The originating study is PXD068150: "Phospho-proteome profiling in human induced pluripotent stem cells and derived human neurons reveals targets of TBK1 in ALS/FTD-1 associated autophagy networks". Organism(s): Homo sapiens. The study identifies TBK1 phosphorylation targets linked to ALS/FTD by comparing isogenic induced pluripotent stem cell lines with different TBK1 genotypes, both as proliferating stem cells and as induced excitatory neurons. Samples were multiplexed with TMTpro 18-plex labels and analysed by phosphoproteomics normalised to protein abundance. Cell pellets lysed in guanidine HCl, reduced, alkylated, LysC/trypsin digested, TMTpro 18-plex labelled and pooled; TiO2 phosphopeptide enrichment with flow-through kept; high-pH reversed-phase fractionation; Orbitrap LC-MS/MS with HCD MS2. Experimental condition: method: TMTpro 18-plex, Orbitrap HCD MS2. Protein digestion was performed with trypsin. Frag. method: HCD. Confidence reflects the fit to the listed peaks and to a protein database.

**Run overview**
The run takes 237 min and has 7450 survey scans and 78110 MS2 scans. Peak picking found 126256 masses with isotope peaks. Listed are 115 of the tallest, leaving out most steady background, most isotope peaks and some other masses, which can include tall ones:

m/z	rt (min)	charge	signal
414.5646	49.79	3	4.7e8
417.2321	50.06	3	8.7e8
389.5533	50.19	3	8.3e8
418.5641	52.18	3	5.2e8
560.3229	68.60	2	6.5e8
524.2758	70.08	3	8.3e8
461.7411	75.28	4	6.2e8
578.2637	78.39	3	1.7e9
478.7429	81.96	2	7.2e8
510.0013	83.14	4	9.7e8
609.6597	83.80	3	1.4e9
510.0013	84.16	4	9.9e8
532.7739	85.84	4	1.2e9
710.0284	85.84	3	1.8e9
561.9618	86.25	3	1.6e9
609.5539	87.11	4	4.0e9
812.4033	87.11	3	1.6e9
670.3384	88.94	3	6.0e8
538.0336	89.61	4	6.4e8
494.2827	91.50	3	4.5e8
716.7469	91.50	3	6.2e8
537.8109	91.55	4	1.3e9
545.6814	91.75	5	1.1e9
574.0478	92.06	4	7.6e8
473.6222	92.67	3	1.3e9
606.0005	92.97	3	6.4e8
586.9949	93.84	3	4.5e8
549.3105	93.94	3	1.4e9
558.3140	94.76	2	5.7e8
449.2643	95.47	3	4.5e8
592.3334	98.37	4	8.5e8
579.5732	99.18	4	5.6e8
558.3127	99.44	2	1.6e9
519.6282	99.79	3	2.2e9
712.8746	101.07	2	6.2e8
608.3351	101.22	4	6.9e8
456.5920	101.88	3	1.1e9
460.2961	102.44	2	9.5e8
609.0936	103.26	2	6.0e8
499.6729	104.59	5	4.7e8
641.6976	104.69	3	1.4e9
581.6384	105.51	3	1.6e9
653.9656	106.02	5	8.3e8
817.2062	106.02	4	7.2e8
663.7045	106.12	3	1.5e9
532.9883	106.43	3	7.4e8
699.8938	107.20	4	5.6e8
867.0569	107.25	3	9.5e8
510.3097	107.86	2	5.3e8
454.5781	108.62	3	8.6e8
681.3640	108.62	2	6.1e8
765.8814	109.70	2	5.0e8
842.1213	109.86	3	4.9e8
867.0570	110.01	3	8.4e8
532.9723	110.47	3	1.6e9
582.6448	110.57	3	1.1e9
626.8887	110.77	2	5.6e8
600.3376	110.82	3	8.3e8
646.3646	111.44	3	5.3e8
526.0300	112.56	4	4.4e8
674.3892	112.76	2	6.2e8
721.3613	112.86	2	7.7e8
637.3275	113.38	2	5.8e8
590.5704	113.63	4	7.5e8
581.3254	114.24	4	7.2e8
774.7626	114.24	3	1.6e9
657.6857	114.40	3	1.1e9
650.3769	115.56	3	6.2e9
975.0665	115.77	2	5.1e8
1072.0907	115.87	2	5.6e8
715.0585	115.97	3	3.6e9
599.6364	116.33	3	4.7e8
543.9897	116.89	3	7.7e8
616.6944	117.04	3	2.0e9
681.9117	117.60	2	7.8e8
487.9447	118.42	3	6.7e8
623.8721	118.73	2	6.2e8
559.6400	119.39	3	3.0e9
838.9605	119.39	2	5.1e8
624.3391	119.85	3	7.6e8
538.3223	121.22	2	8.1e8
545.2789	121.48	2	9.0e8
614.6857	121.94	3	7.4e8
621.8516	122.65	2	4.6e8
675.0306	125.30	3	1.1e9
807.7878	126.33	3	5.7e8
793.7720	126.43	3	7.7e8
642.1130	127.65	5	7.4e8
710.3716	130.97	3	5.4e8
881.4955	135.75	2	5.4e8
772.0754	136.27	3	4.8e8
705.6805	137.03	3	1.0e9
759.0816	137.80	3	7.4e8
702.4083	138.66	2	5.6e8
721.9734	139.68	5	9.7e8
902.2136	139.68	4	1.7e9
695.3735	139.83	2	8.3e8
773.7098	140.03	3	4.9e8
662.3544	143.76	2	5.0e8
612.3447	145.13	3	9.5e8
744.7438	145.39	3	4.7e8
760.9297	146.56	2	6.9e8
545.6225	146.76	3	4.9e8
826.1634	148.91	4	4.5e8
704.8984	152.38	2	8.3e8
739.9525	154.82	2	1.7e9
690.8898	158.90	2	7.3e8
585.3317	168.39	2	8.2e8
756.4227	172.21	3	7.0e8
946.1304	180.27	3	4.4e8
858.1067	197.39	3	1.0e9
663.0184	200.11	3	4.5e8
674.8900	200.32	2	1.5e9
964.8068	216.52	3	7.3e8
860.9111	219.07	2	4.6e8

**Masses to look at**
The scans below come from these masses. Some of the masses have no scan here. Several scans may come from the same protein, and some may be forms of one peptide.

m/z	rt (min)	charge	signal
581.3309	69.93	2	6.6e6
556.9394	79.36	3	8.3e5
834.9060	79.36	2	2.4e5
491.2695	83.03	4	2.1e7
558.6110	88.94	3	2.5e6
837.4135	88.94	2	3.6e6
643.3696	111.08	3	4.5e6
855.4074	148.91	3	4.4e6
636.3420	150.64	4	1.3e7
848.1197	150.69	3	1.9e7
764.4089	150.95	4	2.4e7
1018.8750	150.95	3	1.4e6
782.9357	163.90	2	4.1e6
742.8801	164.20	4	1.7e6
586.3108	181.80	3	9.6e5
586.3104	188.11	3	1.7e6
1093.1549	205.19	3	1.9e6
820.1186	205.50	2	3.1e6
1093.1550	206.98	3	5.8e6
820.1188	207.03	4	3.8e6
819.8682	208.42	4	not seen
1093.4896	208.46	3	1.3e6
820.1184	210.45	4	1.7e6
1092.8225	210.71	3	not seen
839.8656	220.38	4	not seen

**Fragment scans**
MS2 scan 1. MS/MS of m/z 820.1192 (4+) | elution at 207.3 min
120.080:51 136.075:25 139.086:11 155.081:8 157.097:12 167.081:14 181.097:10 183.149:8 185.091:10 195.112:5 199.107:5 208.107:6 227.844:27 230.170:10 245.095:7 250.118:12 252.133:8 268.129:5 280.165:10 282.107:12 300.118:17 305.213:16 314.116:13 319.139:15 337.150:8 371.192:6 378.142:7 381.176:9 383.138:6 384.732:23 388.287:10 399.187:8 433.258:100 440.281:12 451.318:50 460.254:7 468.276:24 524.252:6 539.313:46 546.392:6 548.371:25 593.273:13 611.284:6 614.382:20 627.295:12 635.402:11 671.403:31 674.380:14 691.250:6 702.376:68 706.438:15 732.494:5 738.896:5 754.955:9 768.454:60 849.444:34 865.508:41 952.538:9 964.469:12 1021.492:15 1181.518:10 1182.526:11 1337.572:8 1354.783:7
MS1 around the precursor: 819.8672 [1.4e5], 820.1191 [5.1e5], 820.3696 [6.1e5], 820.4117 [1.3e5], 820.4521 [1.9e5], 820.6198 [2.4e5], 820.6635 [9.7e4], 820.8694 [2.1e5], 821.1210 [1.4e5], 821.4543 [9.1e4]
Identified fragments:
- 451.318: y1
- 614.382: y2
- 671.403: y3
- 768.454: y4
- 384.732: y4^2+
- 865.508: y5
- 433.258: y5^2+
- 952.538: y6
- 468.276: b1
- 539.313: b2
- 702.376: b3
- 849.444: b4
- 964.469: b5
- 1021.492: b6
- 1181.518: b7
- 440.281: a1
- 674.380: a3
- 155.081: int. PG
- 157.097: int. SP-28
- 167.081: int. SP-18
- 181.097: int. PT-18
- 185.091: int. SP
- 195.112: int. PP
- 199.107: int. PT
- 245.095: int. PM[Oxidation]
- 252.133: int. PPG
- 120.080: imm F
- 136.075: imm Y
- 305.213: whole tag
- 1182.526: b7 iso1
Candidate: [TMTpro]-YAYFN[Deamidated]GC[Carbamidomethyl]S[Phospho]S[Phospho]PTAPLSPM[Oxidation]SPPGYK[TMTpro], probability 90%

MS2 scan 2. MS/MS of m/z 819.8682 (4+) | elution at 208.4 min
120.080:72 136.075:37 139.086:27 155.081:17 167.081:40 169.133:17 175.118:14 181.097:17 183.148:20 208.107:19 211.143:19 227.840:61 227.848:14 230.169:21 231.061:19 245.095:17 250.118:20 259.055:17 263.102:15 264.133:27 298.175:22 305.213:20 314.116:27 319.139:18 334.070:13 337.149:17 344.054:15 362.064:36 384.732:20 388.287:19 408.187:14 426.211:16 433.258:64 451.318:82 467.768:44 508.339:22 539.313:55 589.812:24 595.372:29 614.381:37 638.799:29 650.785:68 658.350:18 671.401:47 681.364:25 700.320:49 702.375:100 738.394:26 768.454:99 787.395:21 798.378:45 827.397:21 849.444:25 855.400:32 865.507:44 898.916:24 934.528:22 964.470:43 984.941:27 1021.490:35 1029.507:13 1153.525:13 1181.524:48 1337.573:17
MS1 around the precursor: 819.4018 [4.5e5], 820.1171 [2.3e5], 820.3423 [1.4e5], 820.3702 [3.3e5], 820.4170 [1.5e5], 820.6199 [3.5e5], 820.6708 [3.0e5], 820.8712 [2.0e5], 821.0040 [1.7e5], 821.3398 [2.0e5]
Identified fragments:
- 451.318: y1
- 614.381: y2
- 671.401: y3
- 768.454: y4
- 384.732: y4^2+
- 865.507: y5
- 433.258: y5^2+
- 638.799: y8^2+
- 539.313: b2
- 702.375: b3
- 849.444: b4
- 934.528: y6-98
- 467.768: y6-98^2+
- 589.812: y8-98^2+
- 738.394: y11-98^2+
- 155.081: int. PG
- 183.148: int. PL-28
- 211.143: int. PL
- 245.095: int. PM[Oxidation]
- 298.175: int. PLS
- 319.139: int. FNG
- 120.080: imm F
- 136.075: imm Y
- 305.213: whole tag
Candidate: [TMTpro]-YAYFNGC[Carbamidomethyl]SS[Phospho]PTAPLSPM[Oxidation]S[Phospho]PPGYK[TMTpro], probability 45%; [TMTpro]-YAYFNGC[Carbamidomethyl]SSPTAPLS[Phospho]PM[Oxidation]S[Phospho]PPGYK[TMTpro], probability 20%; [TMTpro]-YAYFNGC[Carbamidomethyl]S[Phospho]SPTAPLSPM[Oxidation]S[Phospho]PPGYK[TMTpro], probability 10%; [TMTpro]-YAYFNGC[Carbamidomethyl]SSPT[Phospho]APLSPM[Oxidation]S[Phospho]PPGYK[TMTpro], probability 10%
Same sequence; the site is what is uncertain.

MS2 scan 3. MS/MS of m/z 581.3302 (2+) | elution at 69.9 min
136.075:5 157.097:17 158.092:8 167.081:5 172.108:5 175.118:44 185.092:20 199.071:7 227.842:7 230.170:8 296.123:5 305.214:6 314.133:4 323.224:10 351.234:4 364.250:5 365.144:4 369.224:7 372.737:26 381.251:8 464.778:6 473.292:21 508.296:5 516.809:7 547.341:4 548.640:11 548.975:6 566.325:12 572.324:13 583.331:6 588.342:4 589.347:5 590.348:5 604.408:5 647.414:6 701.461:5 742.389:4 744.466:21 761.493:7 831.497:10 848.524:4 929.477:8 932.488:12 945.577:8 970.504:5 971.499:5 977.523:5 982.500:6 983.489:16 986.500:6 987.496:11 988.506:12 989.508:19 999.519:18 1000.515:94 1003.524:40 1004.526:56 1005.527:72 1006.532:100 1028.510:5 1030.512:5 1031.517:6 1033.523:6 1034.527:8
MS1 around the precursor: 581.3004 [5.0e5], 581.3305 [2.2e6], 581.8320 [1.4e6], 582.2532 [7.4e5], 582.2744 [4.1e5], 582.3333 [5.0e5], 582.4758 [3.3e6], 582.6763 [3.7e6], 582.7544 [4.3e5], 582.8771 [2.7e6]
Identified fragments:
- 175.118: y1
- 761.493: y4
- 381.251: y4^2+
- 848.524: y5
- 945.577: y6
- 473.292: y6^2+
- 516.809: y7^2+
- 314.133: b3
- 158.092: y1-17
- 647.414: y3-17
- 744.466: y4-17
- 372.737: y4-17^2+
- 831.497: y5-17
- 464.778: y6-17^2+
- 508.296: y7-17^2+
- 199.071: b2-18
- 296.123: b3-18
- 572.324: prec-18^2+
- 305.214: whole tag
Candidate: [Acetyl]-SSPSPGK[TMTpro]R, probability 80%

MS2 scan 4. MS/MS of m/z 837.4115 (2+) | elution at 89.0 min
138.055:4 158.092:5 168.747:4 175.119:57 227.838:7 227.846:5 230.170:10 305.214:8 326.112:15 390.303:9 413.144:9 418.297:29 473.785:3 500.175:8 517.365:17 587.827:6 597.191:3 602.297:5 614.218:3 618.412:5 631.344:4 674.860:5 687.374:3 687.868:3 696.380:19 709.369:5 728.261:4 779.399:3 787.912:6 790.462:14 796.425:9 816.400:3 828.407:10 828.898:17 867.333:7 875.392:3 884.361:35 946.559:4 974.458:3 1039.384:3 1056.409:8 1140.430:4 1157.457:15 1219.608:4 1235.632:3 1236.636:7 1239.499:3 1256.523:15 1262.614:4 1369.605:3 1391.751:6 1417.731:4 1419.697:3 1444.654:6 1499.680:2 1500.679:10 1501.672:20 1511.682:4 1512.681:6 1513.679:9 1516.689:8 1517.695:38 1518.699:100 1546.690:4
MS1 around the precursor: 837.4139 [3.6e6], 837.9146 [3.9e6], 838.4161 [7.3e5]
Identified fragments:
- 175.119: y1
- 326.112: y2
- 413.144: y3
- 500.175: y4
- 614.218: y5
- 728.261: y6
- 884.361: y7
- 1056.409: y9
- 1157.457: y10
- 1256.523: y11
- 418.297: b1
- 517.365: b2
- 618.412: b3
- 790.462: b5
- 946.559: b6
- 473.785: b6^2+
- 587.827: b8^2+
- 631.344: b9^2+
- 674.860: b10^2+
- 158.092: y1-17
- 597.191: y5-17
- 867.333: y7-17
- 1039.384: y9-17
- 1140.430: y10-17
- 1239.499: y11-17
- 390.303: a1
- 828.407: prec-18^2+
- 828.898: prec-17^2+
- 305.214: whole tag
Candidate: [TMTpro]-LVTGDRNNSSC[Trioxidation]R, probability 90%

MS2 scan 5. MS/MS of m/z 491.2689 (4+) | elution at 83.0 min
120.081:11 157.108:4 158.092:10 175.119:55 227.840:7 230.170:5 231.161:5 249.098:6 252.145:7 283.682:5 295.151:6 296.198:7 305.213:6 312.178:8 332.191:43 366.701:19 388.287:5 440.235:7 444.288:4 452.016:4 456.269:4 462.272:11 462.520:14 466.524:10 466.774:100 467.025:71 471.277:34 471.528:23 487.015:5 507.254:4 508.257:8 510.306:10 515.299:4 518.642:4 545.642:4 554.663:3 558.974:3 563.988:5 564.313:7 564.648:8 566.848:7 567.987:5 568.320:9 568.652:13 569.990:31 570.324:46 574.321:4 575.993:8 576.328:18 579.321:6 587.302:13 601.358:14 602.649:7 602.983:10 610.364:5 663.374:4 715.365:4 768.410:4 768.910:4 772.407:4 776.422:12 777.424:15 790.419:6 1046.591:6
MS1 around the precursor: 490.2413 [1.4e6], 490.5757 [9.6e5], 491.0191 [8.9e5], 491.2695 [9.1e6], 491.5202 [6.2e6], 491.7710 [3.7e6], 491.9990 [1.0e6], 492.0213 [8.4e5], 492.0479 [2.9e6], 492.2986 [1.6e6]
Identified fragments:
- 175.119: y1
- 312.178: y2
- 440.235: y3
- 587.302: y4
- 510.306: y5^2+
- 566.848: y6^2+
- 231.161: b1^2+
- 663.374: b3
- 332.191: b3^2+
- 157.108: y1-18
- 158.092: y1-17
- 295.151: y2-17
- 601.358: y7-98^2+
- 366.701: b4-98^2+
- 466.774: prec-98^4+
- 487.015: prec-17^4+
- 120.081: imm F
- 305.213: whole tag
- 467.025: prec-98^4+ iso1
Candidate: [TMTpro]-RSDS[Phospho]IK[TMTpro]FQHR, probability 99%

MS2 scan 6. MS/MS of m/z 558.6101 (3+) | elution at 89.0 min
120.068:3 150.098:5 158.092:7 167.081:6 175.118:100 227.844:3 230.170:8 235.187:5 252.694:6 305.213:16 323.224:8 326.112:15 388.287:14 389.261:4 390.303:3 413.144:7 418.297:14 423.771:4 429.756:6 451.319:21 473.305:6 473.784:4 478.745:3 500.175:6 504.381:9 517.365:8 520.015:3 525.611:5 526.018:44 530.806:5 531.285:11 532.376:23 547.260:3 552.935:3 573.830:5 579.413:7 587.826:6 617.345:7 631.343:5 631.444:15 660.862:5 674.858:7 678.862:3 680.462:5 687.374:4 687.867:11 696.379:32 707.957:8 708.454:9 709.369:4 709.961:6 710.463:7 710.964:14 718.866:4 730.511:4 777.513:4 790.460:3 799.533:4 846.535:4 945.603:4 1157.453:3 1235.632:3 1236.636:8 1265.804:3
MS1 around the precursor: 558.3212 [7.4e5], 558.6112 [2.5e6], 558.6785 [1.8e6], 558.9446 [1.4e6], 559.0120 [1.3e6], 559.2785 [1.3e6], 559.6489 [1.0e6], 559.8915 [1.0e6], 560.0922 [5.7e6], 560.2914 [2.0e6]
The same neutral mass as scan 4, at another charge and at about the same time. Recurring here: scan 4's b8^2+, b9^2+, b10^2+, y1, y2, y3, y4 and y10.
Identified fragments:
- 175.118: y1
- 326.112: y2
- 413.144: y3
- 500.175: y4
- 1157.453: y10
- 418.297: b1
- 517.365: b2
- 790.460: b5
- 473.784: b6^2+
- 530.806: b7^2+
- 587.826: b8^2+
- 631.343: b9^2+
- 674.858: b10^2+
- 158.092: y1-17
- 390.303: a1
- 552.935: prec-17^3+
- 305.213: whole tag
Candidate: [TMTpro]-LVTGDRNNSSC[Trioxidation]R, probability 90%

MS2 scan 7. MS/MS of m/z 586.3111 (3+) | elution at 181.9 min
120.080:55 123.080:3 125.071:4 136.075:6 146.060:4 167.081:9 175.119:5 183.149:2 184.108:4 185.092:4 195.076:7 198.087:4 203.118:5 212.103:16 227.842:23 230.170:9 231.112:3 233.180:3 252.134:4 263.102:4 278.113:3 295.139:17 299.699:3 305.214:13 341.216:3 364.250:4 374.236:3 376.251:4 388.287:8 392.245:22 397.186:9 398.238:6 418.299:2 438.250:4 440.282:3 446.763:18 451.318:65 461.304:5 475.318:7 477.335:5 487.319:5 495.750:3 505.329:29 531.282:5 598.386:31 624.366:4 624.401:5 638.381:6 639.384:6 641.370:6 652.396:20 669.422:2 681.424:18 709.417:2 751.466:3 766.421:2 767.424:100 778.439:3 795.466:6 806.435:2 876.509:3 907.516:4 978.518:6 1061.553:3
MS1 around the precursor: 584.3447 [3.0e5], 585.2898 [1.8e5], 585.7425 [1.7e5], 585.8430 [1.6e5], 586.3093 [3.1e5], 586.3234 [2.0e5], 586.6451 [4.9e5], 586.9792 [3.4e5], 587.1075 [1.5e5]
Identified fragments:
- 451.318: y1
- 598.386: y2
- 299.699: y2^2+
- 495.750: y5^2+
- 392.245: b1
- 505.329: b2
- 652.396: b3
- 767.424: b4
- 978.518: b6
- 681.424: y3-98
- 341.216: y3-98^2+
- 795.466: y4-98
- 398.238: y4-98^2+
- 446.763: y5-98^2+
- 487.319: b2-18
- 1061.553: b7-98
- 364.250: a1
- 477.335: a2
- 624.401: a3
- 184.108: int. PN-28
- 212.103: int. PN
- 263.102: int. FD
- 120.080: imm F
- 305.214: whole tag
Candidate: [TMTpro]-SIFDPNT[Phospho]FK[TMTpro], probability 99%

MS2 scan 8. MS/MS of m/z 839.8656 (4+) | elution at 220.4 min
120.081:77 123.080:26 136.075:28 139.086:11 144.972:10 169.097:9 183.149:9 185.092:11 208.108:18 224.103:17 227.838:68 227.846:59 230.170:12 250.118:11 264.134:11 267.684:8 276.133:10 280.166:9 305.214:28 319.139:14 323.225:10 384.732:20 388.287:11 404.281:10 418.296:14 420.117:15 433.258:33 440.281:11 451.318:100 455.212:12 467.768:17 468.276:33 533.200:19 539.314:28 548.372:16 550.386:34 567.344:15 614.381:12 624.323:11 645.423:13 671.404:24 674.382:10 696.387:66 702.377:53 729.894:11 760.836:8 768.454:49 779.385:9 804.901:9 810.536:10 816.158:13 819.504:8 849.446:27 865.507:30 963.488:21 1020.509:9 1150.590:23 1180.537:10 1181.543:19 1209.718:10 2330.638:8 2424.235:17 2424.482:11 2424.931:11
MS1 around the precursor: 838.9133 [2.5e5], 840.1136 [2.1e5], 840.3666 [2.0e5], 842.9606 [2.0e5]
Compared with scan 1, the neutral mass is about 78.99 Da heavier. The peaks in common include that scan's b4, y1, y2, y3, y4, y4^2+, y5 and y5^2+.
Identified fragments:
- 451.318: y1
- 614.381: y2
- 671.404: y3
- 768.454: y4
- 384.732: y4^2+
- 865.507: y5
- 433.258: y5^2+
- 468.276: b1
- 539.314: b2
- 702.377: b3
- 849.446: b4
- 963.488: b5
- 1020.509: b6
- 1180.537: b7
- 467.768: y6-98^2+
- 440.281: a1
- 674.382: a3
- 169.097: int. AP
- 319.139: int. FNG
- 120.081: imm F
- 136.075: imm Y
- 305.214: whole tag
Candidate: [TMTpro]-YAYFNGC[Carbamidomethyl]SS[Phospho]PTAPLS[Phospho]PM[Oxidation]S[Phospho]PPGYK[TMTpro], probability 60%; [TMTpro]-YAYFNGC[Carbamidomethyl]S[Phospho]SPTAPLS[Phospho]PM[Oxidation]S[Phospho]PPGYK[TMTpro], probability 10%; [TMTpro]-YAYFNGC[Carbamidomethyl]S[Phospho]S[Phospho]PTAPLSPM[Oxidation]S[Phospho]PPGYK[TMTpro], probability 10%; [TMTpro]-YAYFNGC[Carbamidomethyl]SSPT[Phospho]APLS[Phospho]PM[Oxidation]S[Phospho]PPGYK[TMTpro], probability 5%
Same sequence; the site is what is uncertain.

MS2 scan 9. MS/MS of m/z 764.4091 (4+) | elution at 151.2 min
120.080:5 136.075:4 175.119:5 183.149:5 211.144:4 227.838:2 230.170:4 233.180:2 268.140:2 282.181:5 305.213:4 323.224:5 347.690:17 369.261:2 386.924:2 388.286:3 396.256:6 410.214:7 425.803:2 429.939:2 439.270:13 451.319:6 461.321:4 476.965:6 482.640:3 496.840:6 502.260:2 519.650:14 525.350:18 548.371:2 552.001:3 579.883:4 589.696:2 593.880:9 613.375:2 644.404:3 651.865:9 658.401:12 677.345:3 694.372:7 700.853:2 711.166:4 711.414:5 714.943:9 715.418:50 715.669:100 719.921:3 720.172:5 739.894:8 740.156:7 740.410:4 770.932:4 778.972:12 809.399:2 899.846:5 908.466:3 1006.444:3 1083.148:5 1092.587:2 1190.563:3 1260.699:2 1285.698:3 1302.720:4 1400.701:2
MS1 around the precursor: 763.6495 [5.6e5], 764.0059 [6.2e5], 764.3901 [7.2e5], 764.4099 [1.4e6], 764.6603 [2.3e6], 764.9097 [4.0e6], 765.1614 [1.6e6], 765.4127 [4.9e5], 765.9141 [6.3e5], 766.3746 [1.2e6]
Identified fragments:
- 175.119: y1
- 369.261: b1^2+
- 425.803: b2^2+
- 461.321: b3^2+
- 496.840: b4^2+
- 525.350: b5^2+
- 593.880: b6^2+
- 396.256: b6^3+
- 658.401: b7^2+
- 439.270: b7^3+
- 714.943: b8^2+
- 476.965: b8^3+
- 778.972: b9^2+
- 519.650: b9^3+
- 552.001: b10^3+
- 589.696: b11^3+
- 613.375: b12^3+
- 1083.148: b15^2+
- 1006.444: y8-98
- 1190.563: y10-98
- 1400.701: y12-98
- 700.853: y12-98^2+
- 282.181: int. PLA
- 305.213: whole tag
Candidate: [TMTpro]-K[TMTpro]LAAGHELQPLAIVDQRPS[Phospho]S[Phospho]R, probability 99%

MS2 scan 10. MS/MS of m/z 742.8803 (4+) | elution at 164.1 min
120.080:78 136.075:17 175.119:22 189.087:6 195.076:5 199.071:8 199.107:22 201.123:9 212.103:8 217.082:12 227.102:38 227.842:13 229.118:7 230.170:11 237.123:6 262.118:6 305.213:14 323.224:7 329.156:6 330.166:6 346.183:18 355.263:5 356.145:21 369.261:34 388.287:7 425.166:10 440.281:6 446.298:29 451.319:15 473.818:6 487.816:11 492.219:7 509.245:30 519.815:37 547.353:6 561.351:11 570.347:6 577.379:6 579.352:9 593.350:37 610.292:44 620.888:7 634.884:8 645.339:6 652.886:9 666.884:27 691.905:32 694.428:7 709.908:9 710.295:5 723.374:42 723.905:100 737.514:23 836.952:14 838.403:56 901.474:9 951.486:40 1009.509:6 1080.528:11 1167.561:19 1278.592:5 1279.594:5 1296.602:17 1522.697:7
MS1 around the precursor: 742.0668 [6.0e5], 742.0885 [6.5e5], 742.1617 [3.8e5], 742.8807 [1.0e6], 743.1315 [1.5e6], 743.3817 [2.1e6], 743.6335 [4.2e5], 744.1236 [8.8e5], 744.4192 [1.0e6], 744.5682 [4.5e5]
Identified fragments:
- 175.119: y1
- 346.183: y3
- 509.245: y4
- 610.292: y5
- 723.374: y6
- 838.403: y7
- 951.486: y8
- 1080.528: y9
- 1167.561: y10
- 1296.602: y11
- 1522.697: y13
- 737.514: b1
- 369.261: b1^2+
- 446.298: b3^2+
- 519.815: b4^2+
- 593.350: b5^2+
- 666.884: b6^2+
- 723.905: b7^2+
- 836.952: b9^2+
- 901.474: b10^2+
- 1009.509: b12^2+
- 329.156: y3-17
- 492.219: y4-17
- 1278.592: y11-18
- 189.087: int. ES-28
- 199.071: int. ES-18
- 199.107: int. PE-28
- 201.123: int. LD-28
- 212.103: int. NP
- 217.082: int. ES
- 227.102: int. PE
- 229.118: int. LD
- 262.118: int. FN
- 330.166: int. SEL
- 356.145: int. PEE
- 710.295: int. PGM[Oxidation]FFN
- 120.080: imm F
- 136.075: imm Y
- 305.213: whole tag
- 1279.594: y11-18 iso1
Candidate: [TMTpro]-K[TMTpro]PGM[Oxidation]FFNPEESELDLTYGNR, probability 99%

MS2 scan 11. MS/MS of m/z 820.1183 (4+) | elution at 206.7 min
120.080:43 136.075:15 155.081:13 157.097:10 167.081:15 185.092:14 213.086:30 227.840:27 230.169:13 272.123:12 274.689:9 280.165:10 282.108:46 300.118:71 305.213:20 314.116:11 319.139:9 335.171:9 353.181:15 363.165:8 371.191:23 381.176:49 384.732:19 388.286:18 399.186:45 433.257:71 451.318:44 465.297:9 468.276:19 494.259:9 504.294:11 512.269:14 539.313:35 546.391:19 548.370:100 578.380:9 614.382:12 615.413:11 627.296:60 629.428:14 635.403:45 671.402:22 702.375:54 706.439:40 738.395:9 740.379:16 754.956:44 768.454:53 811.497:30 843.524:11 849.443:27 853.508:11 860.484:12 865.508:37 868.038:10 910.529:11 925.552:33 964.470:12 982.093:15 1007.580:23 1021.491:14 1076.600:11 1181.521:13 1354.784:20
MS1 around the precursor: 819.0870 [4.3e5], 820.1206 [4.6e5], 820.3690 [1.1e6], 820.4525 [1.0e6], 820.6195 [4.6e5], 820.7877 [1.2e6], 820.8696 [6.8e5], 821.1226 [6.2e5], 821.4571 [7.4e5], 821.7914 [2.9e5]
Same precursor as scan 1. A modification may sit on another residue here, which would move the fragments between the two sites. The peaks in common include scan 1's b7, y1, y2, y3, y4, y4^2+, y5 and y5^2+.
Identified fragments:
- 451.318: y1
- 614.382: y2
- 671.402: y3
- 768.454: y4
- 384.732: y4^2+
- 865.508: y5
- 433.257: y5^2+
- 468.276: b1
- 539.313: b2
- 702.375: b3
- 849.443: b4
- 964.470: b5
- 1021.491: b6
- 1181.521: b7
- 738.395: y11-98^2+
- 120.080: imm F
- 136.075: imm Y
- 305.213: whole tag
Candidate: [TMTpro]-YAYFN[Deamidated]GC[Carbamidomethyl]S[Phospho]SPTAPLS[Phospho]PM[Oxidation]SPPGYK[TMTpro], probability 90%

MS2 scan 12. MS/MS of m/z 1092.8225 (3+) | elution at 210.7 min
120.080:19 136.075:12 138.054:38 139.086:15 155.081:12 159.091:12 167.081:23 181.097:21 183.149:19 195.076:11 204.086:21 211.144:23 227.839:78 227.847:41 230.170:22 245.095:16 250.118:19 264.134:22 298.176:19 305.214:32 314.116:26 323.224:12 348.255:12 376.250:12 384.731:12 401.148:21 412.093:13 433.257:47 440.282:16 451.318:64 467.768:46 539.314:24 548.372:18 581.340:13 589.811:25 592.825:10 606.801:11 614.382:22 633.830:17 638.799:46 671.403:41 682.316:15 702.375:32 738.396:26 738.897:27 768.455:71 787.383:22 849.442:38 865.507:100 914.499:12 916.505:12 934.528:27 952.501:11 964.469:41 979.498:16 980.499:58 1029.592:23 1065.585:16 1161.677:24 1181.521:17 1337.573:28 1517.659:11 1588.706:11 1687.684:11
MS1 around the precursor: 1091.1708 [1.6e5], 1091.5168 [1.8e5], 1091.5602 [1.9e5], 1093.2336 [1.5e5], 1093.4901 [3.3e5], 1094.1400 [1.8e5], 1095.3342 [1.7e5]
Compared with scan 11, the neutral mass is about 1.00 Da lighter. Recurring here: scan 11's b4, y1, y2, y3, y4, y4^2+, y5 and y5^2+.
Identified fragments:
- 451.318: y1
- 614.382: y2
- 671.403: y3
- 768.455: y4
- 384.731: y4^2+
- 865.507: y5
- 433.257: y5^2+
- 638.799: y8^2+
- 682.316: y9^2+
- 787.383: y11^2+
- 539.314: b2
- 702.375: b3
- 849.442: b4
- 934.528: y6-98
- 467.768: y6-98^2+
- 589.811: y8-98^2+
- 606.801: y8-64^2+
- 738.396: y11-98^2+
- 440.282: a1
- 155.081: int. PG
- 183.149: int. PL-28
- 211.144: int. PL
- 245.095: int. PM[Oxidation]
- 298.176: int. PLS
- 412.093: int. PM[Oxidation]S[Phospho]
- 120.080: imm F
- 136.075: imm Y
- 305.214: whole tag
- 738.897: y11-98^2+ iso1
Candidate: [TMTpro]-YAYFNGC[Carbamidomethyl]SS[Phospho]PTAPLSPM[Oxidation]S[Phospho]PPGYK[TMTpro], probability 65%; [TMTpro]-YAYFNGC[Carbamidomethyl]S[Phospho]SPTAPLSPM[Oxidation]S[Phospho]PPGYK[TMTpro], probability 20%; [TMTpro]-YAYFNGC[Carbamidomethyl]SSPT[Phospho]APLSPM[Oxidation]S[Phospho]PPGYK[TMTpro], probability 15%
Same sequence; the site is what is uncertain.

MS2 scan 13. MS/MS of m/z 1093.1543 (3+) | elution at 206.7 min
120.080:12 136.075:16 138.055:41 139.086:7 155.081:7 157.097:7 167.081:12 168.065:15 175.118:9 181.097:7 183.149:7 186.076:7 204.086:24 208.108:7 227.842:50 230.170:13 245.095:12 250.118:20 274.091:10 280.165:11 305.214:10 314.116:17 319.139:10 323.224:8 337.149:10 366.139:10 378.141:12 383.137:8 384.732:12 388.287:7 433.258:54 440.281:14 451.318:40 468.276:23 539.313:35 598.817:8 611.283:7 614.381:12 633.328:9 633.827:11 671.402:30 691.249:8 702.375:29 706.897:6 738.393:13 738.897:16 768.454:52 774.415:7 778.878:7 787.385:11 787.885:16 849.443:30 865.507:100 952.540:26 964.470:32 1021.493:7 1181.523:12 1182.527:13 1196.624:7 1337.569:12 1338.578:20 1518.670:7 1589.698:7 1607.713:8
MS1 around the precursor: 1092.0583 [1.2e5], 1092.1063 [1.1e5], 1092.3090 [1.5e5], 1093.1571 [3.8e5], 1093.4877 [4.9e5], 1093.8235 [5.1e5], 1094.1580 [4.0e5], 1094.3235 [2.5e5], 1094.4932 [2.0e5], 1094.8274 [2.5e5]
Same neutral mass as scan 11, in a different charge state and at about the same time. Recurring here: scan 11's b7, y1, y2, y3, y4, y4^2+, y5 and y5^2+.
Identified fragments:
- 451.318: y1
- 614.381: y2
- 671.402: y3
- 768.454: y4
- 384.732: y4^2+
- 865.507: y5
- 433.258: y5^2+
- 952.540: y6
- 1196.624: y8
- 598.817: y8^2+
- 787.385: y11^2+
- 468.276: b1
- 539.313: b2
- 702.375: b3
- 849.443: b4
- 964.470: b5
- 1021.493: b6
- 1181.523: b7
- 633.328: y9-98^2+
- 738.393: y11-98^2+
- 778.878: y11-17^2+
- 1337.569: b9-98
- 440.281: a1
- 155.081: int. PG
- 245.095: int. PM[Oxidation]
- 378.141: int. PLS[Phospho]
- 120.080: imm F
- 136.075: imm Y
- 305.214: whole tag
- 633.827: y9-98^2+ iso1
- 738.897: y11-98^2+ iso1
- 787.885: y11^2+ iso1
- 1182.527: b7 iso1
Candidate: [TMTpro]-YAYFN[Deamidated]GC[Carbamidomethyl]S[Phospho]SPTAPLS[Phospho]PM[Oxidation]SPPGYK[TMTpro], probability 90%

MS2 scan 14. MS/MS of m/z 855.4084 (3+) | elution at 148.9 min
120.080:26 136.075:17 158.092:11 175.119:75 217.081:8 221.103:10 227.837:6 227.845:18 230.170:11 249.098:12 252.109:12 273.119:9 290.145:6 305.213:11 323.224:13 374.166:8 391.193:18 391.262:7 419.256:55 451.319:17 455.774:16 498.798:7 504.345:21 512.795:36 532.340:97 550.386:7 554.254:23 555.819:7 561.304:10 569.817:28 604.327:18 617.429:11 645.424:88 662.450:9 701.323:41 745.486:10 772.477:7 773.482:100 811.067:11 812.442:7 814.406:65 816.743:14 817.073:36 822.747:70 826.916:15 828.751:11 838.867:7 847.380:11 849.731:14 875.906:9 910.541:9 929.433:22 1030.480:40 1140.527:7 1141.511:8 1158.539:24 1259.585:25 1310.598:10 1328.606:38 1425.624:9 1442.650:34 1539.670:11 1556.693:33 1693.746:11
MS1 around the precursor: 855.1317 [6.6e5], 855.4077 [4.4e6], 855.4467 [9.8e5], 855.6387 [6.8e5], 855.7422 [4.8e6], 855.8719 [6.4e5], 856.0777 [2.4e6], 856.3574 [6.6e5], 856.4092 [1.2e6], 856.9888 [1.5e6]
Identified fragments:
- 175.119: y1
- 290.145: y2
- 391.193: y3
- 554.254: y4
- 701.323: y5
- 814.406: y6
- 929.433: y7
- 1030.480: y8
- 1158.539: y9
- 1259.585: y10
- 419.256: b1
- 532.340: b2
- 645.424: b3
- 773.482: b4
- 910.541: b5
- 455.774: b5^2+
- 512.795: b6^2+
- 569.817: b7^2+
- 875.906: b12^2+
- 158.092: y1-17
- 273.119: y2-17
- 374.166: y3-17
- 1140.527: y9-18
- 1141.511: y9-17
- 1328.606: y11-98
- 1442.650: y12-98
- 1556.693: y13-98
- 1693.746: y14-98
- 847.380: y14-98^2+
- 561.304: b7-17^2+
- 604.327: b8-98^2+
- 826.916: b12-98^2+
- 391.262: a1
- 504.345: a2
- 617.429: a3
- 745.486: a4
- 822.747: prec-98^3+
- 849.731: prec-17^3+
- 217.081: int. TD
- 252.109: int. HN
- 120.080: imm F
- 136.075: imm Y
- 305.213: whole tag
Candidate: [TMTpro]-NLIQHNNS[Phospho]TQTDIFYTDR, probability 99%

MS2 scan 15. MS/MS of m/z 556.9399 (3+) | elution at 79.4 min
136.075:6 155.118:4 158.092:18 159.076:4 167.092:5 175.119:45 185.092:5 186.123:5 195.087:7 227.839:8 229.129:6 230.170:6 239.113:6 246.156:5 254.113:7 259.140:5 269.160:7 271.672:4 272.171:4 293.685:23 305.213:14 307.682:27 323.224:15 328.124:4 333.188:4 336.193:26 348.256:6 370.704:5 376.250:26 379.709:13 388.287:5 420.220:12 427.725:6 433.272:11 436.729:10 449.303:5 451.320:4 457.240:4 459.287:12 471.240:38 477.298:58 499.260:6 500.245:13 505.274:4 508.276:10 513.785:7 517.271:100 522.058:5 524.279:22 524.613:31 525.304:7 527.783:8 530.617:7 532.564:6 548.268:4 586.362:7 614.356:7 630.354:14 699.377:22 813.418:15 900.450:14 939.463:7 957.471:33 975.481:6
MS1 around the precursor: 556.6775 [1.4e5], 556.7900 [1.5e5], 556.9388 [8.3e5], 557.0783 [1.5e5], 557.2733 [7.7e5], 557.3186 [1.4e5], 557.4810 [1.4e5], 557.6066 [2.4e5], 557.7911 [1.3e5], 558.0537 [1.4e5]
Identified fragments:
- 175.119: y1
- 246.156: y2
- 333.188: y3
- 420.220: y4
- 517.271: y5
- 259.140: y5^2+
- 630.354: y6
- 376.250: b1
- 477.298: b2
- 614.356: b3
- 307.682: b3^2+
- 336.193: b4^2+
- 379.709: b5^2+
- 436.729: b6^2+
- 158.092: y1-17
- 229.129: y2-17
- 499.260: y5-18
- 500.245: y5-17
- 699.377: y7-98
- 813.418: y8-98
- 900.450: y9-98
- 957.471: y10-98
- 459.287: b2-18
- 370.704: b5-18^2+
- 427.725: b6-18^2+
- 471.240: b7-98^2+
- 527.783: b8-98^2+
- 348.256: a1
- 449.303: a2
- 586.362: a3
- 524.279: prec-98^3+
- 159.076: int. SA
- 167.092: int. HG-28
- 185.092: int. PS
- 195.087: int. HG
- 239.113: int. TH
- 305.213: whole tag
- 524.613: prec-98^3+ iso1
Candidate: [TMTpro]-ATHGSNS[Phospho]LPSSAR, probability 98%

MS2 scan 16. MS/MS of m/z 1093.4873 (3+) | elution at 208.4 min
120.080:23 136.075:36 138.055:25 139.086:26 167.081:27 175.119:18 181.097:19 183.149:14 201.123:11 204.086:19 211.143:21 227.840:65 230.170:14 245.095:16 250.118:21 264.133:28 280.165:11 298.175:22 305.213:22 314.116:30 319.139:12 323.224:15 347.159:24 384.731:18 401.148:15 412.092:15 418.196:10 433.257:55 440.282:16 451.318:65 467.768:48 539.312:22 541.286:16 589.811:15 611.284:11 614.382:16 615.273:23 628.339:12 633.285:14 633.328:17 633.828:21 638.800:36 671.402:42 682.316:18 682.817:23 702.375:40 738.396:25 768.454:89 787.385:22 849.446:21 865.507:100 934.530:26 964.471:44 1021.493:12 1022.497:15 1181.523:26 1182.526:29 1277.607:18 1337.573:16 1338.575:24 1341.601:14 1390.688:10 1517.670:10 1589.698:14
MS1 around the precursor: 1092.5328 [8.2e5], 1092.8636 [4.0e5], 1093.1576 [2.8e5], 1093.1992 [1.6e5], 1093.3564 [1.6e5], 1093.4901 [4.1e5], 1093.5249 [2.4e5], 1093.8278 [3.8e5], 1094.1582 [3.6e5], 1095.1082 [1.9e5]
Identified fragments:
- 451.318: y1
- 614.382: y2
- 671.402: y3
- 768.454: y4
- 384.731: y4^2+
- 865.507: y5
- 433.257: y5^2+
- 638.800: y8^2+
- 682.316: y9^2+
- 787.385: y11^2+
- 539.312: b2
- 702.375: b3
- 849.446: b4
- 964.471: b5
- 1021.493: b6
- 1181.523: b7
- 934.530: y6-98
- 467.768: y6-98^2+
- 541.286: y7-98^2+
- 589.811: y8-98^2+
- 633.328: y9-98^2+
- 738.396: y11-98^2+
- 1337.573: b9-98
- 440.282: a1
- 183.149: int. PL-28
- 201.123: int. LS
- 211.143: int. PL
- 245.095: int. PM[Oxidation]
- 280.165: int. PLS-18
- 298.175: int. PLS
- 412.092: int. PM[Oxidation]S[Phospho]
- 120.080: imm F
- 136.075: imm Y
- 305.213: whole tag
- 633.828: y9-98^2+ iso1
- 682.817: y9^2+ iso1
- 1022.497: b6 iso1
- 1182.526: b7 iso1
- 1338.575: b9-98 iso1
Candidate: [TMTpro]-YAYFN[Deamidated]GC[Carbamidomethyl]S[Phospho]SPTAPLSPM[Oxidation]S[Phospho]PPGYK[TMTpro] as its M+1 isotope, probability 90%

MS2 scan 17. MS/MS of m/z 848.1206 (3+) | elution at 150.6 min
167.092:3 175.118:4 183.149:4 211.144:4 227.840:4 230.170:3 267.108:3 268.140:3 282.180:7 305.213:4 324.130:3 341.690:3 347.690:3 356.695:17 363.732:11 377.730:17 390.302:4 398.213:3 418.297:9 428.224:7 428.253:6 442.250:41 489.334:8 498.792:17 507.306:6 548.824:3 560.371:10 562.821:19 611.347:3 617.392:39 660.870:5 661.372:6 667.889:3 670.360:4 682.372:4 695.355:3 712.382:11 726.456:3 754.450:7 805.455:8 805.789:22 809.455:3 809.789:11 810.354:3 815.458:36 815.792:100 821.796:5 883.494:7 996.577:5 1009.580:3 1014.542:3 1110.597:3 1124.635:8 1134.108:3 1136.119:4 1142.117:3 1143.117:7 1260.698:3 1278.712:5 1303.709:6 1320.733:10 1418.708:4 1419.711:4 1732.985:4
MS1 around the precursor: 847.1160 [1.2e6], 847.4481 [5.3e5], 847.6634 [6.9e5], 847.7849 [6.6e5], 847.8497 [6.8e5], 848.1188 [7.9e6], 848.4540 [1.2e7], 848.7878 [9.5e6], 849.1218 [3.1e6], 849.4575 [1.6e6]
Identified fragments:
- 175.118: y1
- 810.354: y6
- 1418.708: y12
- 418.297: b1
- 489.334: b2
- 560.371: b3
- 617.392: b4
- 754.450: b5
- 377.730: b5^2+
- 883.494: b6
- 442.250: b6^2+
- 996.577: b7
- 498.792: b7^2+
- 1124.635: b8
- 562.821: b8^2+
- 611.347: b9^2+
- 667.889: b10^2+
- 1732.985: b14
- 428.224: y4-98
- 712.382: y6-98
- 356.695: y6-98^2+
- 1110.597: y10-98
- 1320.733: y12-98
- 660.870: y12-98^2+
- 390.302: a1
- 726.456: a5
- 815.458: prec-98^3+
- 183.149: int. PL-28
- 211.144: int. PL
- 267.108: int. HE
- 282.180: int. PLA
- 324.130: int. GHE
- 305.213: whole tag
- 661.372: y12-98^2+ iso1
- 815.792: prec-98^3+ iso1
- 1419.711: y12 iso1
Candidate: [TMTpro]-LAAGHELQPLAIVDQRPS[Phospho]SR, probability 60%; [TMTpro]-LAAGHELQPLAIVDQRPSS[Phospho]R, probability 40%
Same sequence; the site is what is uncertain.

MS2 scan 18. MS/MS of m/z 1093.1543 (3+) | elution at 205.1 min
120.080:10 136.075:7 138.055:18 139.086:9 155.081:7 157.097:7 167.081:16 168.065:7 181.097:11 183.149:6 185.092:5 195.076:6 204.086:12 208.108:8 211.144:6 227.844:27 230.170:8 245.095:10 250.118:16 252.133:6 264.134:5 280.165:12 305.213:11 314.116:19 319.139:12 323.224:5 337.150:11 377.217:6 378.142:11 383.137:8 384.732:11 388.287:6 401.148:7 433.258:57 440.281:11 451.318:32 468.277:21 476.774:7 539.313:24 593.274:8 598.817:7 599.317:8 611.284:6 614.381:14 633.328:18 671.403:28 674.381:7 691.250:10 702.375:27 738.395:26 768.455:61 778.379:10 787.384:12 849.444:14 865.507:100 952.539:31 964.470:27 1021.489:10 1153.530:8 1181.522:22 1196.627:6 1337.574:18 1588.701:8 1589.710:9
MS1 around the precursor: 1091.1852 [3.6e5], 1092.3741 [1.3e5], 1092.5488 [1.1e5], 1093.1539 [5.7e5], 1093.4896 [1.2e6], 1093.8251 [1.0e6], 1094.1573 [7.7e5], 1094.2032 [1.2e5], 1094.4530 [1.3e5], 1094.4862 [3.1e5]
The same precursor as scan 13, but 2 min earlier. Shared peaks include scan 13's y4, y4^2+, y5, y5^2+, y6, y8, y8^2+ and y11^2+.
Identified fragments:
- 451.318: y1
- 614.381: y2
- 671.403: y3
- 768.455: y4
- 384.732: y4^2+
- 865.507: y5
- 433.258: y5^2+
- 952.539: y6
- 476.774: y6^2+
- 1196.627: y8
- 598.817: y8^2+
- 787.384: y11^2+
- 468.277: b1
- 539.313: b2
- 702.375: b3
- 849.444: b4
- 964.470: b5
- 1021.489: b6
- 1181.522: b7
- 633.328: y9-98^2+
- 738.395: y11-98^2+
- 778.379: y11-18^2+
- 1337.574: b9-98
- 440.281: a1
- 674.381: a3
- 1153.530: a7
- 155.081: int. PG
- 157.097: int. SP-28
- 167.081: int. SP-18
- 183.149: int. PL-28
- 185.092: int. SP
- 211.144: int. PL
- 245.095: int. PM[Oxidation]
- 252.133: int. PPG
- 378.142: int. PLS[Phospho]
- 120.080: imm F
- 136.075: imm Y
- 305.213: whole tag
- 599.317: y8^2+ iso1
Candidate: [TMTpro]-YAYFN[Deamidated]GC[Carbamidomethyl]S[Phospho]SPTAPLS[Phospho]PM[Oxidation]SPPGYK[TMTpro], probability 90%

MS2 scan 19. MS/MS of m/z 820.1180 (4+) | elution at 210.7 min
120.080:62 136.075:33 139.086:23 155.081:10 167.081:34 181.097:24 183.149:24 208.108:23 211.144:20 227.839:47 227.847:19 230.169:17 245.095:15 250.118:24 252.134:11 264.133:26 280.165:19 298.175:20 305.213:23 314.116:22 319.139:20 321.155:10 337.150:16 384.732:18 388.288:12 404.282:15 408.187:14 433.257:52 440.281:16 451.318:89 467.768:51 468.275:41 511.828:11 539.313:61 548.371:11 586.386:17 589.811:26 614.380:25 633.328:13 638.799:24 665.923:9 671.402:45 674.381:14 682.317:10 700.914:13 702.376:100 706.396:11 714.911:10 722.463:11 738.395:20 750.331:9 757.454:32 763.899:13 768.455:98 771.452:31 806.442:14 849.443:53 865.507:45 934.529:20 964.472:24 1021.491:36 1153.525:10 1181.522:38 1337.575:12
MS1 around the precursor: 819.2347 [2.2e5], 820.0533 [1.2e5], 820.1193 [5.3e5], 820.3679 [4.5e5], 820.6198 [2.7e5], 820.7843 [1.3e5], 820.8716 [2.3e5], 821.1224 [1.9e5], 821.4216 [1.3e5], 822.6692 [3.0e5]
The same precursor as scan 11, but 4 min later. A modification may sit on another residue here, which would move the fragments between the two sites. Recurring here: scan 11's b7, y1, y2, y3, y4, y4^2+, y5 and y5^2+.
Identified fragments:
- 451.318: y1
- 614.380: y2
- 671.402: y3
- 768.455: y4
- 384.732: y4^2+
- 865.507: y5
- 433.257: y5^2+
- 638.799: y8^2+
- 682.317: y9^2+
- 468.275: b1
- 539.313: b2
- 702.376: b3
- 849.443: b4
- 964.472: b5
- 1021.491: b6
- 1181.522: b7
- 934.529: y6-98
- 467.768: y6-98^2+
- 589.811: y8-98^2+
- 633.328: y9-98^2+
- 738.395: y11-98^2+
- 1337.575: b9-98
- 440.281: a1
- 674.381: a3
- 1153.525: a7
- 155.081: int. PG
- 183.149: int. PL-28
- 211.144: int. PL
- 245.095: int. PM[Oxidation]
- 252.134: int. PPG
- 280.165: int. PLS-18
- 298.175: int. PLS
- 120.080: imm F
- 136.075: imm Y
- 305.213: whole tag
Candidate: [TMTpro]-YAYFN[Deamidated]GC[Carbamidomethyl]S[Phospho]SPTAPLSPM[Oxidation]S[Phospho]PPGYK[TMTpro], probability 90%

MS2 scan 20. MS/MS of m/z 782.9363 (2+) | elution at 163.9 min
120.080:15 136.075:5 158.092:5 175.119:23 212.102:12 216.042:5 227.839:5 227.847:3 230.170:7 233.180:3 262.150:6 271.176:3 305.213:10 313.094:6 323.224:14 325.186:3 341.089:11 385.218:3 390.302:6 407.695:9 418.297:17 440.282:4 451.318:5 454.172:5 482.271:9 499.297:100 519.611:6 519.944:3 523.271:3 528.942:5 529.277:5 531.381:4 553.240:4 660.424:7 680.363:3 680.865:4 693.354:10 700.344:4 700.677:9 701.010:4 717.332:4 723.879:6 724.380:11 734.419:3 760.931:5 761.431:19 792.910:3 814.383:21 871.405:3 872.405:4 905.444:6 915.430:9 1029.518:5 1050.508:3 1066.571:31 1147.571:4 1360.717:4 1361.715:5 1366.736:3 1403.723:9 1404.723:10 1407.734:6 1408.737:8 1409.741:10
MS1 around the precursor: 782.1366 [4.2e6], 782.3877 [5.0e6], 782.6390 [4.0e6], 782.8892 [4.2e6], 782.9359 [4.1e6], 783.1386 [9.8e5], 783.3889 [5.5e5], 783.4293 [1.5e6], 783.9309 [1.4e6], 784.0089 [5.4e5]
Identified fragments:
- 175.119: y1
- 499.297: y4
- 905.444: y8
- 1147.571: y10
- 418.297: b1
- 531.381: b2
- 660.424: b3
- 1066.571: b7
- 158.092: y1-17
- 271.176: y2-17
- 385.218: y3-17
- 482.271: y4-17
- 390.302: a1
- 212.102: int. PN
- 325.186: int. PNI
- 120.080: imm F
- 305.213: whole tag
Candidate: [TMTpro]-LLESGFDPNIR, probability 99%

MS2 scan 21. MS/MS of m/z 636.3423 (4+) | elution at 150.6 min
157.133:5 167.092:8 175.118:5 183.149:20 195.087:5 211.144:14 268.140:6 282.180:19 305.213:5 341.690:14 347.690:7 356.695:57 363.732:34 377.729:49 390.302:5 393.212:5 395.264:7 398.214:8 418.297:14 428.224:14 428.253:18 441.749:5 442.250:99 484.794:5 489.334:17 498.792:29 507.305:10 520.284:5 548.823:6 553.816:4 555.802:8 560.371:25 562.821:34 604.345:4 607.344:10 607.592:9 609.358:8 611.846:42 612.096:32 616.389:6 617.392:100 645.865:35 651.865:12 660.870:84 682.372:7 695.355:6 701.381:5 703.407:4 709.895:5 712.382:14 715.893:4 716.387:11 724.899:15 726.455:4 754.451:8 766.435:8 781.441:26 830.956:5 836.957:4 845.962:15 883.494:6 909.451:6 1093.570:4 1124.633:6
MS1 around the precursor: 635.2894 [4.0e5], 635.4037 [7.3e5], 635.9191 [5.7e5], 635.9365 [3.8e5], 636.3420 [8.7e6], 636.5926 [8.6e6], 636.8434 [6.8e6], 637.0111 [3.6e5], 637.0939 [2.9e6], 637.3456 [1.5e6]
Identified fragments:
- 175.118: y1
- 418.297: b1
- 489.334: b2
- 560.371: b3
- 617.392: b4
- 754.451: b5
- 377.729: b5^2+
- 883.494: b6
- 442.250: b6^2+
- 498.792: b7^2+
- 1124.633: b8
- 562.821: b8^2+
- 703.407: b11^2+
- 428.224: y4-98
- 712.382: y6-98
- 356.695: y6-98^2+
- 520.284: y9-98^2+
- 555.802: y10-98^2+
- 660.870: y12-98^2+
- 724.899: y13-98^2+
- 781.441: y14-98^2+
- 845.962: y15-98^2+
- 553.816: b8-18^2+
- 390.302: a1
- 726.455: a5
- 611.846: prec-98^4+
- 167.092: int. GH-28
- 183.149: int. PL-28
- 195.087: int. GH
- 211.144: int. PL
- 282.180: int. PLA
- 395.264: int. PLAI
- 609.358: int. PLAIVD
- 305.213: whole tag
- 612.096: prec-98^4+ iso1
Candidate: [TMTpro]-LAAGHELQPLAIVDQRPS[Phospho]SR, probability 55%; [TMTpro]-LAAGHELQPLAIVDQRPSS[Phospho]R, probability 45%
Same sequence; the site is what is uncertain.

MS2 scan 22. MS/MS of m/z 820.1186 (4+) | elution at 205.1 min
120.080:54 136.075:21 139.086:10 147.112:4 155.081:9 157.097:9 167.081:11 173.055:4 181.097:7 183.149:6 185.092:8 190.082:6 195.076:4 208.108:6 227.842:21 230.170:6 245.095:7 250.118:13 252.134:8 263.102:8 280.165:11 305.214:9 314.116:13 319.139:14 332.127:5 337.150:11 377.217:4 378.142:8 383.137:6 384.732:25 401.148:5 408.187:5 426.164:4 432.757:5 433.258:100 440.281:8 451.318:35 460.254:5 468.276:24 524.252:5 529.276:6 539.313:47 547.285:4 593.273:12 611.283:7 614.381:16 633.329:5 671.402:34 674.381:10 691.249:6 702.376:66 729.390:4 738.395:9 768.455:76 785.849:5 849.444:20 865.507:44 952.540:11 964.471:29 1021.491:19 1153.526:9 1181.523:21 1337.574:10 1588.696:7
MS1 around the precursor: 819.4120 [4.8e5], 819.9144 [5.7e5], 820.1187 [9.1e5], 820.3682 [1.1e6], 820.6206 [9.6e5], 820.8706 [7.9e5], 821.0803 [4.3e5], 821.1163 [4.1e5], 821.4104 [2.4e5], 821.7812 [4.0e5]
Same precursor as scan 11, but 2 min earlier. Recurring here: scan 11's b7, y1, y2, y3, y4, y4^2+, y5 and y5^2+.
Identified fragments:
- 451.318: y1
- 614.381: y2
- 671.402: y3
- 768.455: y4
- 384.732: y4^2+
- 865.507: y5
- 433.258: y5^2+
- 952.540: y6
- 468.276: b1
- 539.313: b2
- 702.376: b3
- 849.444: b4
- 964.471: b5
- 1021.491: b6
- 1181.523: b7
- 633.329: y9-98^2+
- 738.395: y11-98^2+
- 1337.574: b9-98
- 440.281: a1
- 674.381: a3
- 1153.526: a7
- 155.081: int. PG
- 157.097: int. SP-28
- 167.081: int. SP-18
- 173.055: int. N[Deamidated]G
- 185.092: int. SP
- 245.095: int. PM[Oxidation]
- 252.134: int. PPG
- 263.102: int. FN[Deamidated]
- 314.116: int. PM[Oxidation]S-18
- 332.127: int. PM[Oxidation]S
- 378.142: int. PLS[Phospho]
- 426.164: int. YFN[Deamidated]
- 120.080: imm F
- 136.075: imm Y
- 305.214: whole tag
Candidate: [TMTpro]-YAYFN[Deamidated]GC[Carbamidomethyl]S[Phospho]SPTAPLS[Phospho]PM[Oxidation]SPPGYK[TMTpro], probability 90%

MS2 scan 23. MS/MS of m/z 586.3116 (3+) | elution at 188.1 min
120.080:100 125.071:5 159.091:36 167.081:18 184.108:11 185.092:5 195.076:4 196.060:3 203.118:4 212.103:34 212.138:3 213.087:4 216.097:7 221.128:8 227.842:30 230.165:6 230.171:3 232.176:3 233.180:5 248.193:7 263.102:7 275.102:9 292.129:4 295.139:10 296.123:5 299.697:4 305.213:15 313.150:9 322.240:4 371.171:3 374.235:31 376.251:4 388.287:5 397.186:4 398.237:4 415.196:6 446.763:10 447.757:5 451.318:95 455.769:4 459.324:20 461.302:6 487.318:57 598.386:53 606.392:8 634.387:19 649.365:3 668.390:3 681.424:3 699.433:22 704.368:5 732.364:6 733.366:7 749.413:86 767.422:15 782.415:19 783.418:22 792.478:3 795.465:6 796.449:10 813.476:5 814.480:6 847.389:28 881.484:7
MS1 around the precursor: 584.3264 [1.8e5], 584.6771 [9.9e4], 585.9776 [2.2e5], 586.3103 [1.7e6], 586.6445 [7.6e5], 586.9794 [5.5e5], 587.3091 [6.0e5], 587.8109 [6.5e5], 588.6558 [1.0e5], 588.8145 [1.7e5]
The same precursor as scan 7, but 6 min later. A modification may sit on another residue here, which would move the fragments between the two sites. The peaks in common include that scan's y1, y2 and y2^2+.
Identified fragments:
- 451.318: y1
- 598.386: y2
- 299.697: y2^2+
- 699.433: y3
- 813.476: y4
- 455.769: y5^2+
- 732.364: b3
- 847.389: b4
- 681.424: y3-18
- 795.465: y4-18
- 796.449: y4-17
- 398.237: y4-18^2+
- 446.763: y5-18^2+
- 487.318: b2-98
- 634.387: b3-98
- 749.413: b4-98
- 704.368: a3
- 184.108: int. PN-28
- 185.092: int. DP-28
- 212.103: int. PN
- 213.087: int. DP
- 216.097: int. NT
- 263.102: int. FD
- 295.139: int. PNT-18
- 313.150: int. PNT
- 120.080: imm F
- 305.213: whole tag
- 814.480: y4 iso1
Candidate: [TMTpro]-S[Phospho]IFDPNTFK[TMTpro], probability 99%

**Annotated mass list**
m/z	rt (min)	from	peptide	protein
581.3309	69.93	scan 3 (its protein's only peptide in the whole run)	[Acetyl]-SSPSPGK[TMTpro]R (uncertain)	UBE2H, if the peptide is right (rests on one peptide)
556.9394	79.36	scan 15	[TMTpro]-ATHGSNS[Phospho]LPSSAR	DLG5
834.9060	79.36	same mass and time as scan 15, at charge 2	[TMTpro]-ATHGSNS[Phospho]LPSSAR	DLG5
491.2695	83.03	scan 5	[TMTpro]-RSDS[Phospho]IK[TMTpro]FQHR	DLG5
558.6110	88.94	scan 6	[TMTpro]-LVTGDRNNSSC[Trioxidation]R	GJA1
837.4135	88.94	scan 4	[TMTpro]-LVTGDRNNSSC[Trioxidation]R	GJA1
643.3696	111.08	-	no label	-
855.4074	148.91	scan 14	[TMTpro]-NLIQHNNS[Phospho]TQTDIFYTDR	DLG5
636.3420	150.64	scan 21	[TMTpro]-LAAGHELQPLAIVDQRPS[Phospho]SR (site uncertain)	GJA1
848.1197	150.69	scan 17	[TMTpro]-LAAGHELQPLAIVDQRPS[Phospho]SR (site uncertain)	GJA1
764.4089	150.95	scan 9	[TMTpro]-K[TMTpro]LAAGHELQPLAIVDQRPS[Phospho]S[Phospho]R	GJA1
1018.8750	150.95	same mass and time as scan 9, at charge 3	[TMTpro]-K[TMTpro]LAAGHELQPLAIVDQRPS[Phospho]S[Phospho]R	GJA1
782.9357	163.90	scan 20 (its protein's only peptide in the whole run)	[TMTpro]-LLESGFDPNIR	ANKRD46 (rests on one peptide)
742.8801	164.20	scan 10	[TMTpro]-K[TMTpro]PGM[Oxidation]FFNPEESELDLTYGNR	G6PD
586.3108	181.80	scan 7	[TMTpro]-SIFDPNT[Phospho]FK[TMTpro]	DLG5
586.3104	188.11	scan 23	[TMTpro]-S[Phospho]IFDPNTFK[TMTpro]	DLG5
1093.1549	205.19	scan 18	[TMTpro]-YAYFN[Deamidated]GC[Carbamidomethyl]S[Phospho]SPTAPLS[Phospho]PM[Oxidation]SPPGYK[TMTpro]	GJA1
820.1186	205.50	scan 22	[TMTpro]-YAYFN[Deamidated]GC[Carbamidomethyl]S[Phospho]SPTAPLS[Phospho]PM[Oxidation]SPPGYK[TMTpro]	GJA1
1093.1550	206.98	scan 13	[TMTpro]-YAYFN[Deamidated]GC[Carbamidomethyl]S[Phospho]SPTAPLS[Phospho]PM[Oxidation]SPPGYK[TMTpro]	GJA1
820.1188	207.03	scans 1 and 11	[TMTpro]-YAYFN[Deamidated]GC[Carbamidomethyl]S[Phospho]SPTAPLS[Phospho]PM[Oxidation]SPPGYK[TMTpro]	GJA1
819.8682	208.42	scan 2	[TMTpro]-YAYFNGC[Carbamidomethyl]SS[Phospho]PTAPLSPM[Oxidation]S[Phospho]PPGYK[TMTpro] (site uncertain)	GJA1
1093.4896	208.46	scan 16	[TMTpro]-YAYFN[Deamidated]GC[Carbamidomethyl]S[Phospho]SPTAPLSPM[Oxidation]S[Phospho]PPGYK[TMTpro] as its M+1 isotope	GJA1
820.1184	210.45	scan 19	[TMTpro]-YAYFN[Deamidated]GC[Carbamidomethyl]S[Phospho]SPTAPLSPM[Oxidation]S[Phospho]PPGYK[TMTpro]	GJA1
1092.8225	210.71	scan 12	[TMTpro]-YAYFNGC[Carbamidomethyl]SS[Phospho]PTAPLSPM[Oxidation]S[Phospho]PPGYK[TMTpro] (site uncertain)	GJA1
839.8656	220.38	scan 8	[TMTpro]-YAYFNGC[Carbamidomethyl]SS[Phospho]PTAPLS[Phospho]PM[Oxidation]S[Phospho]PPGYK[TMTpro] (site uncertain)	GJA1

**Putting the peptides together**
- Scans 1, 2, 4, 6, 8, 9, 11, 12, 13, 16, 17, 18, 19, 21 and 22: 4 peptides of Gap junction alpha-1 protein (GJA1, P17302). These scans cover residues 265-299 and 346-366 of its 382 residues.
- Scans 5, 7, 14, 15 and 23: 4 peptides of Disks large homolog 5 (DLG5, Q8TDM6). These scans cover residues 834-851, 972-980, 1018-1027 and 1248-1260 of its 1919 residues.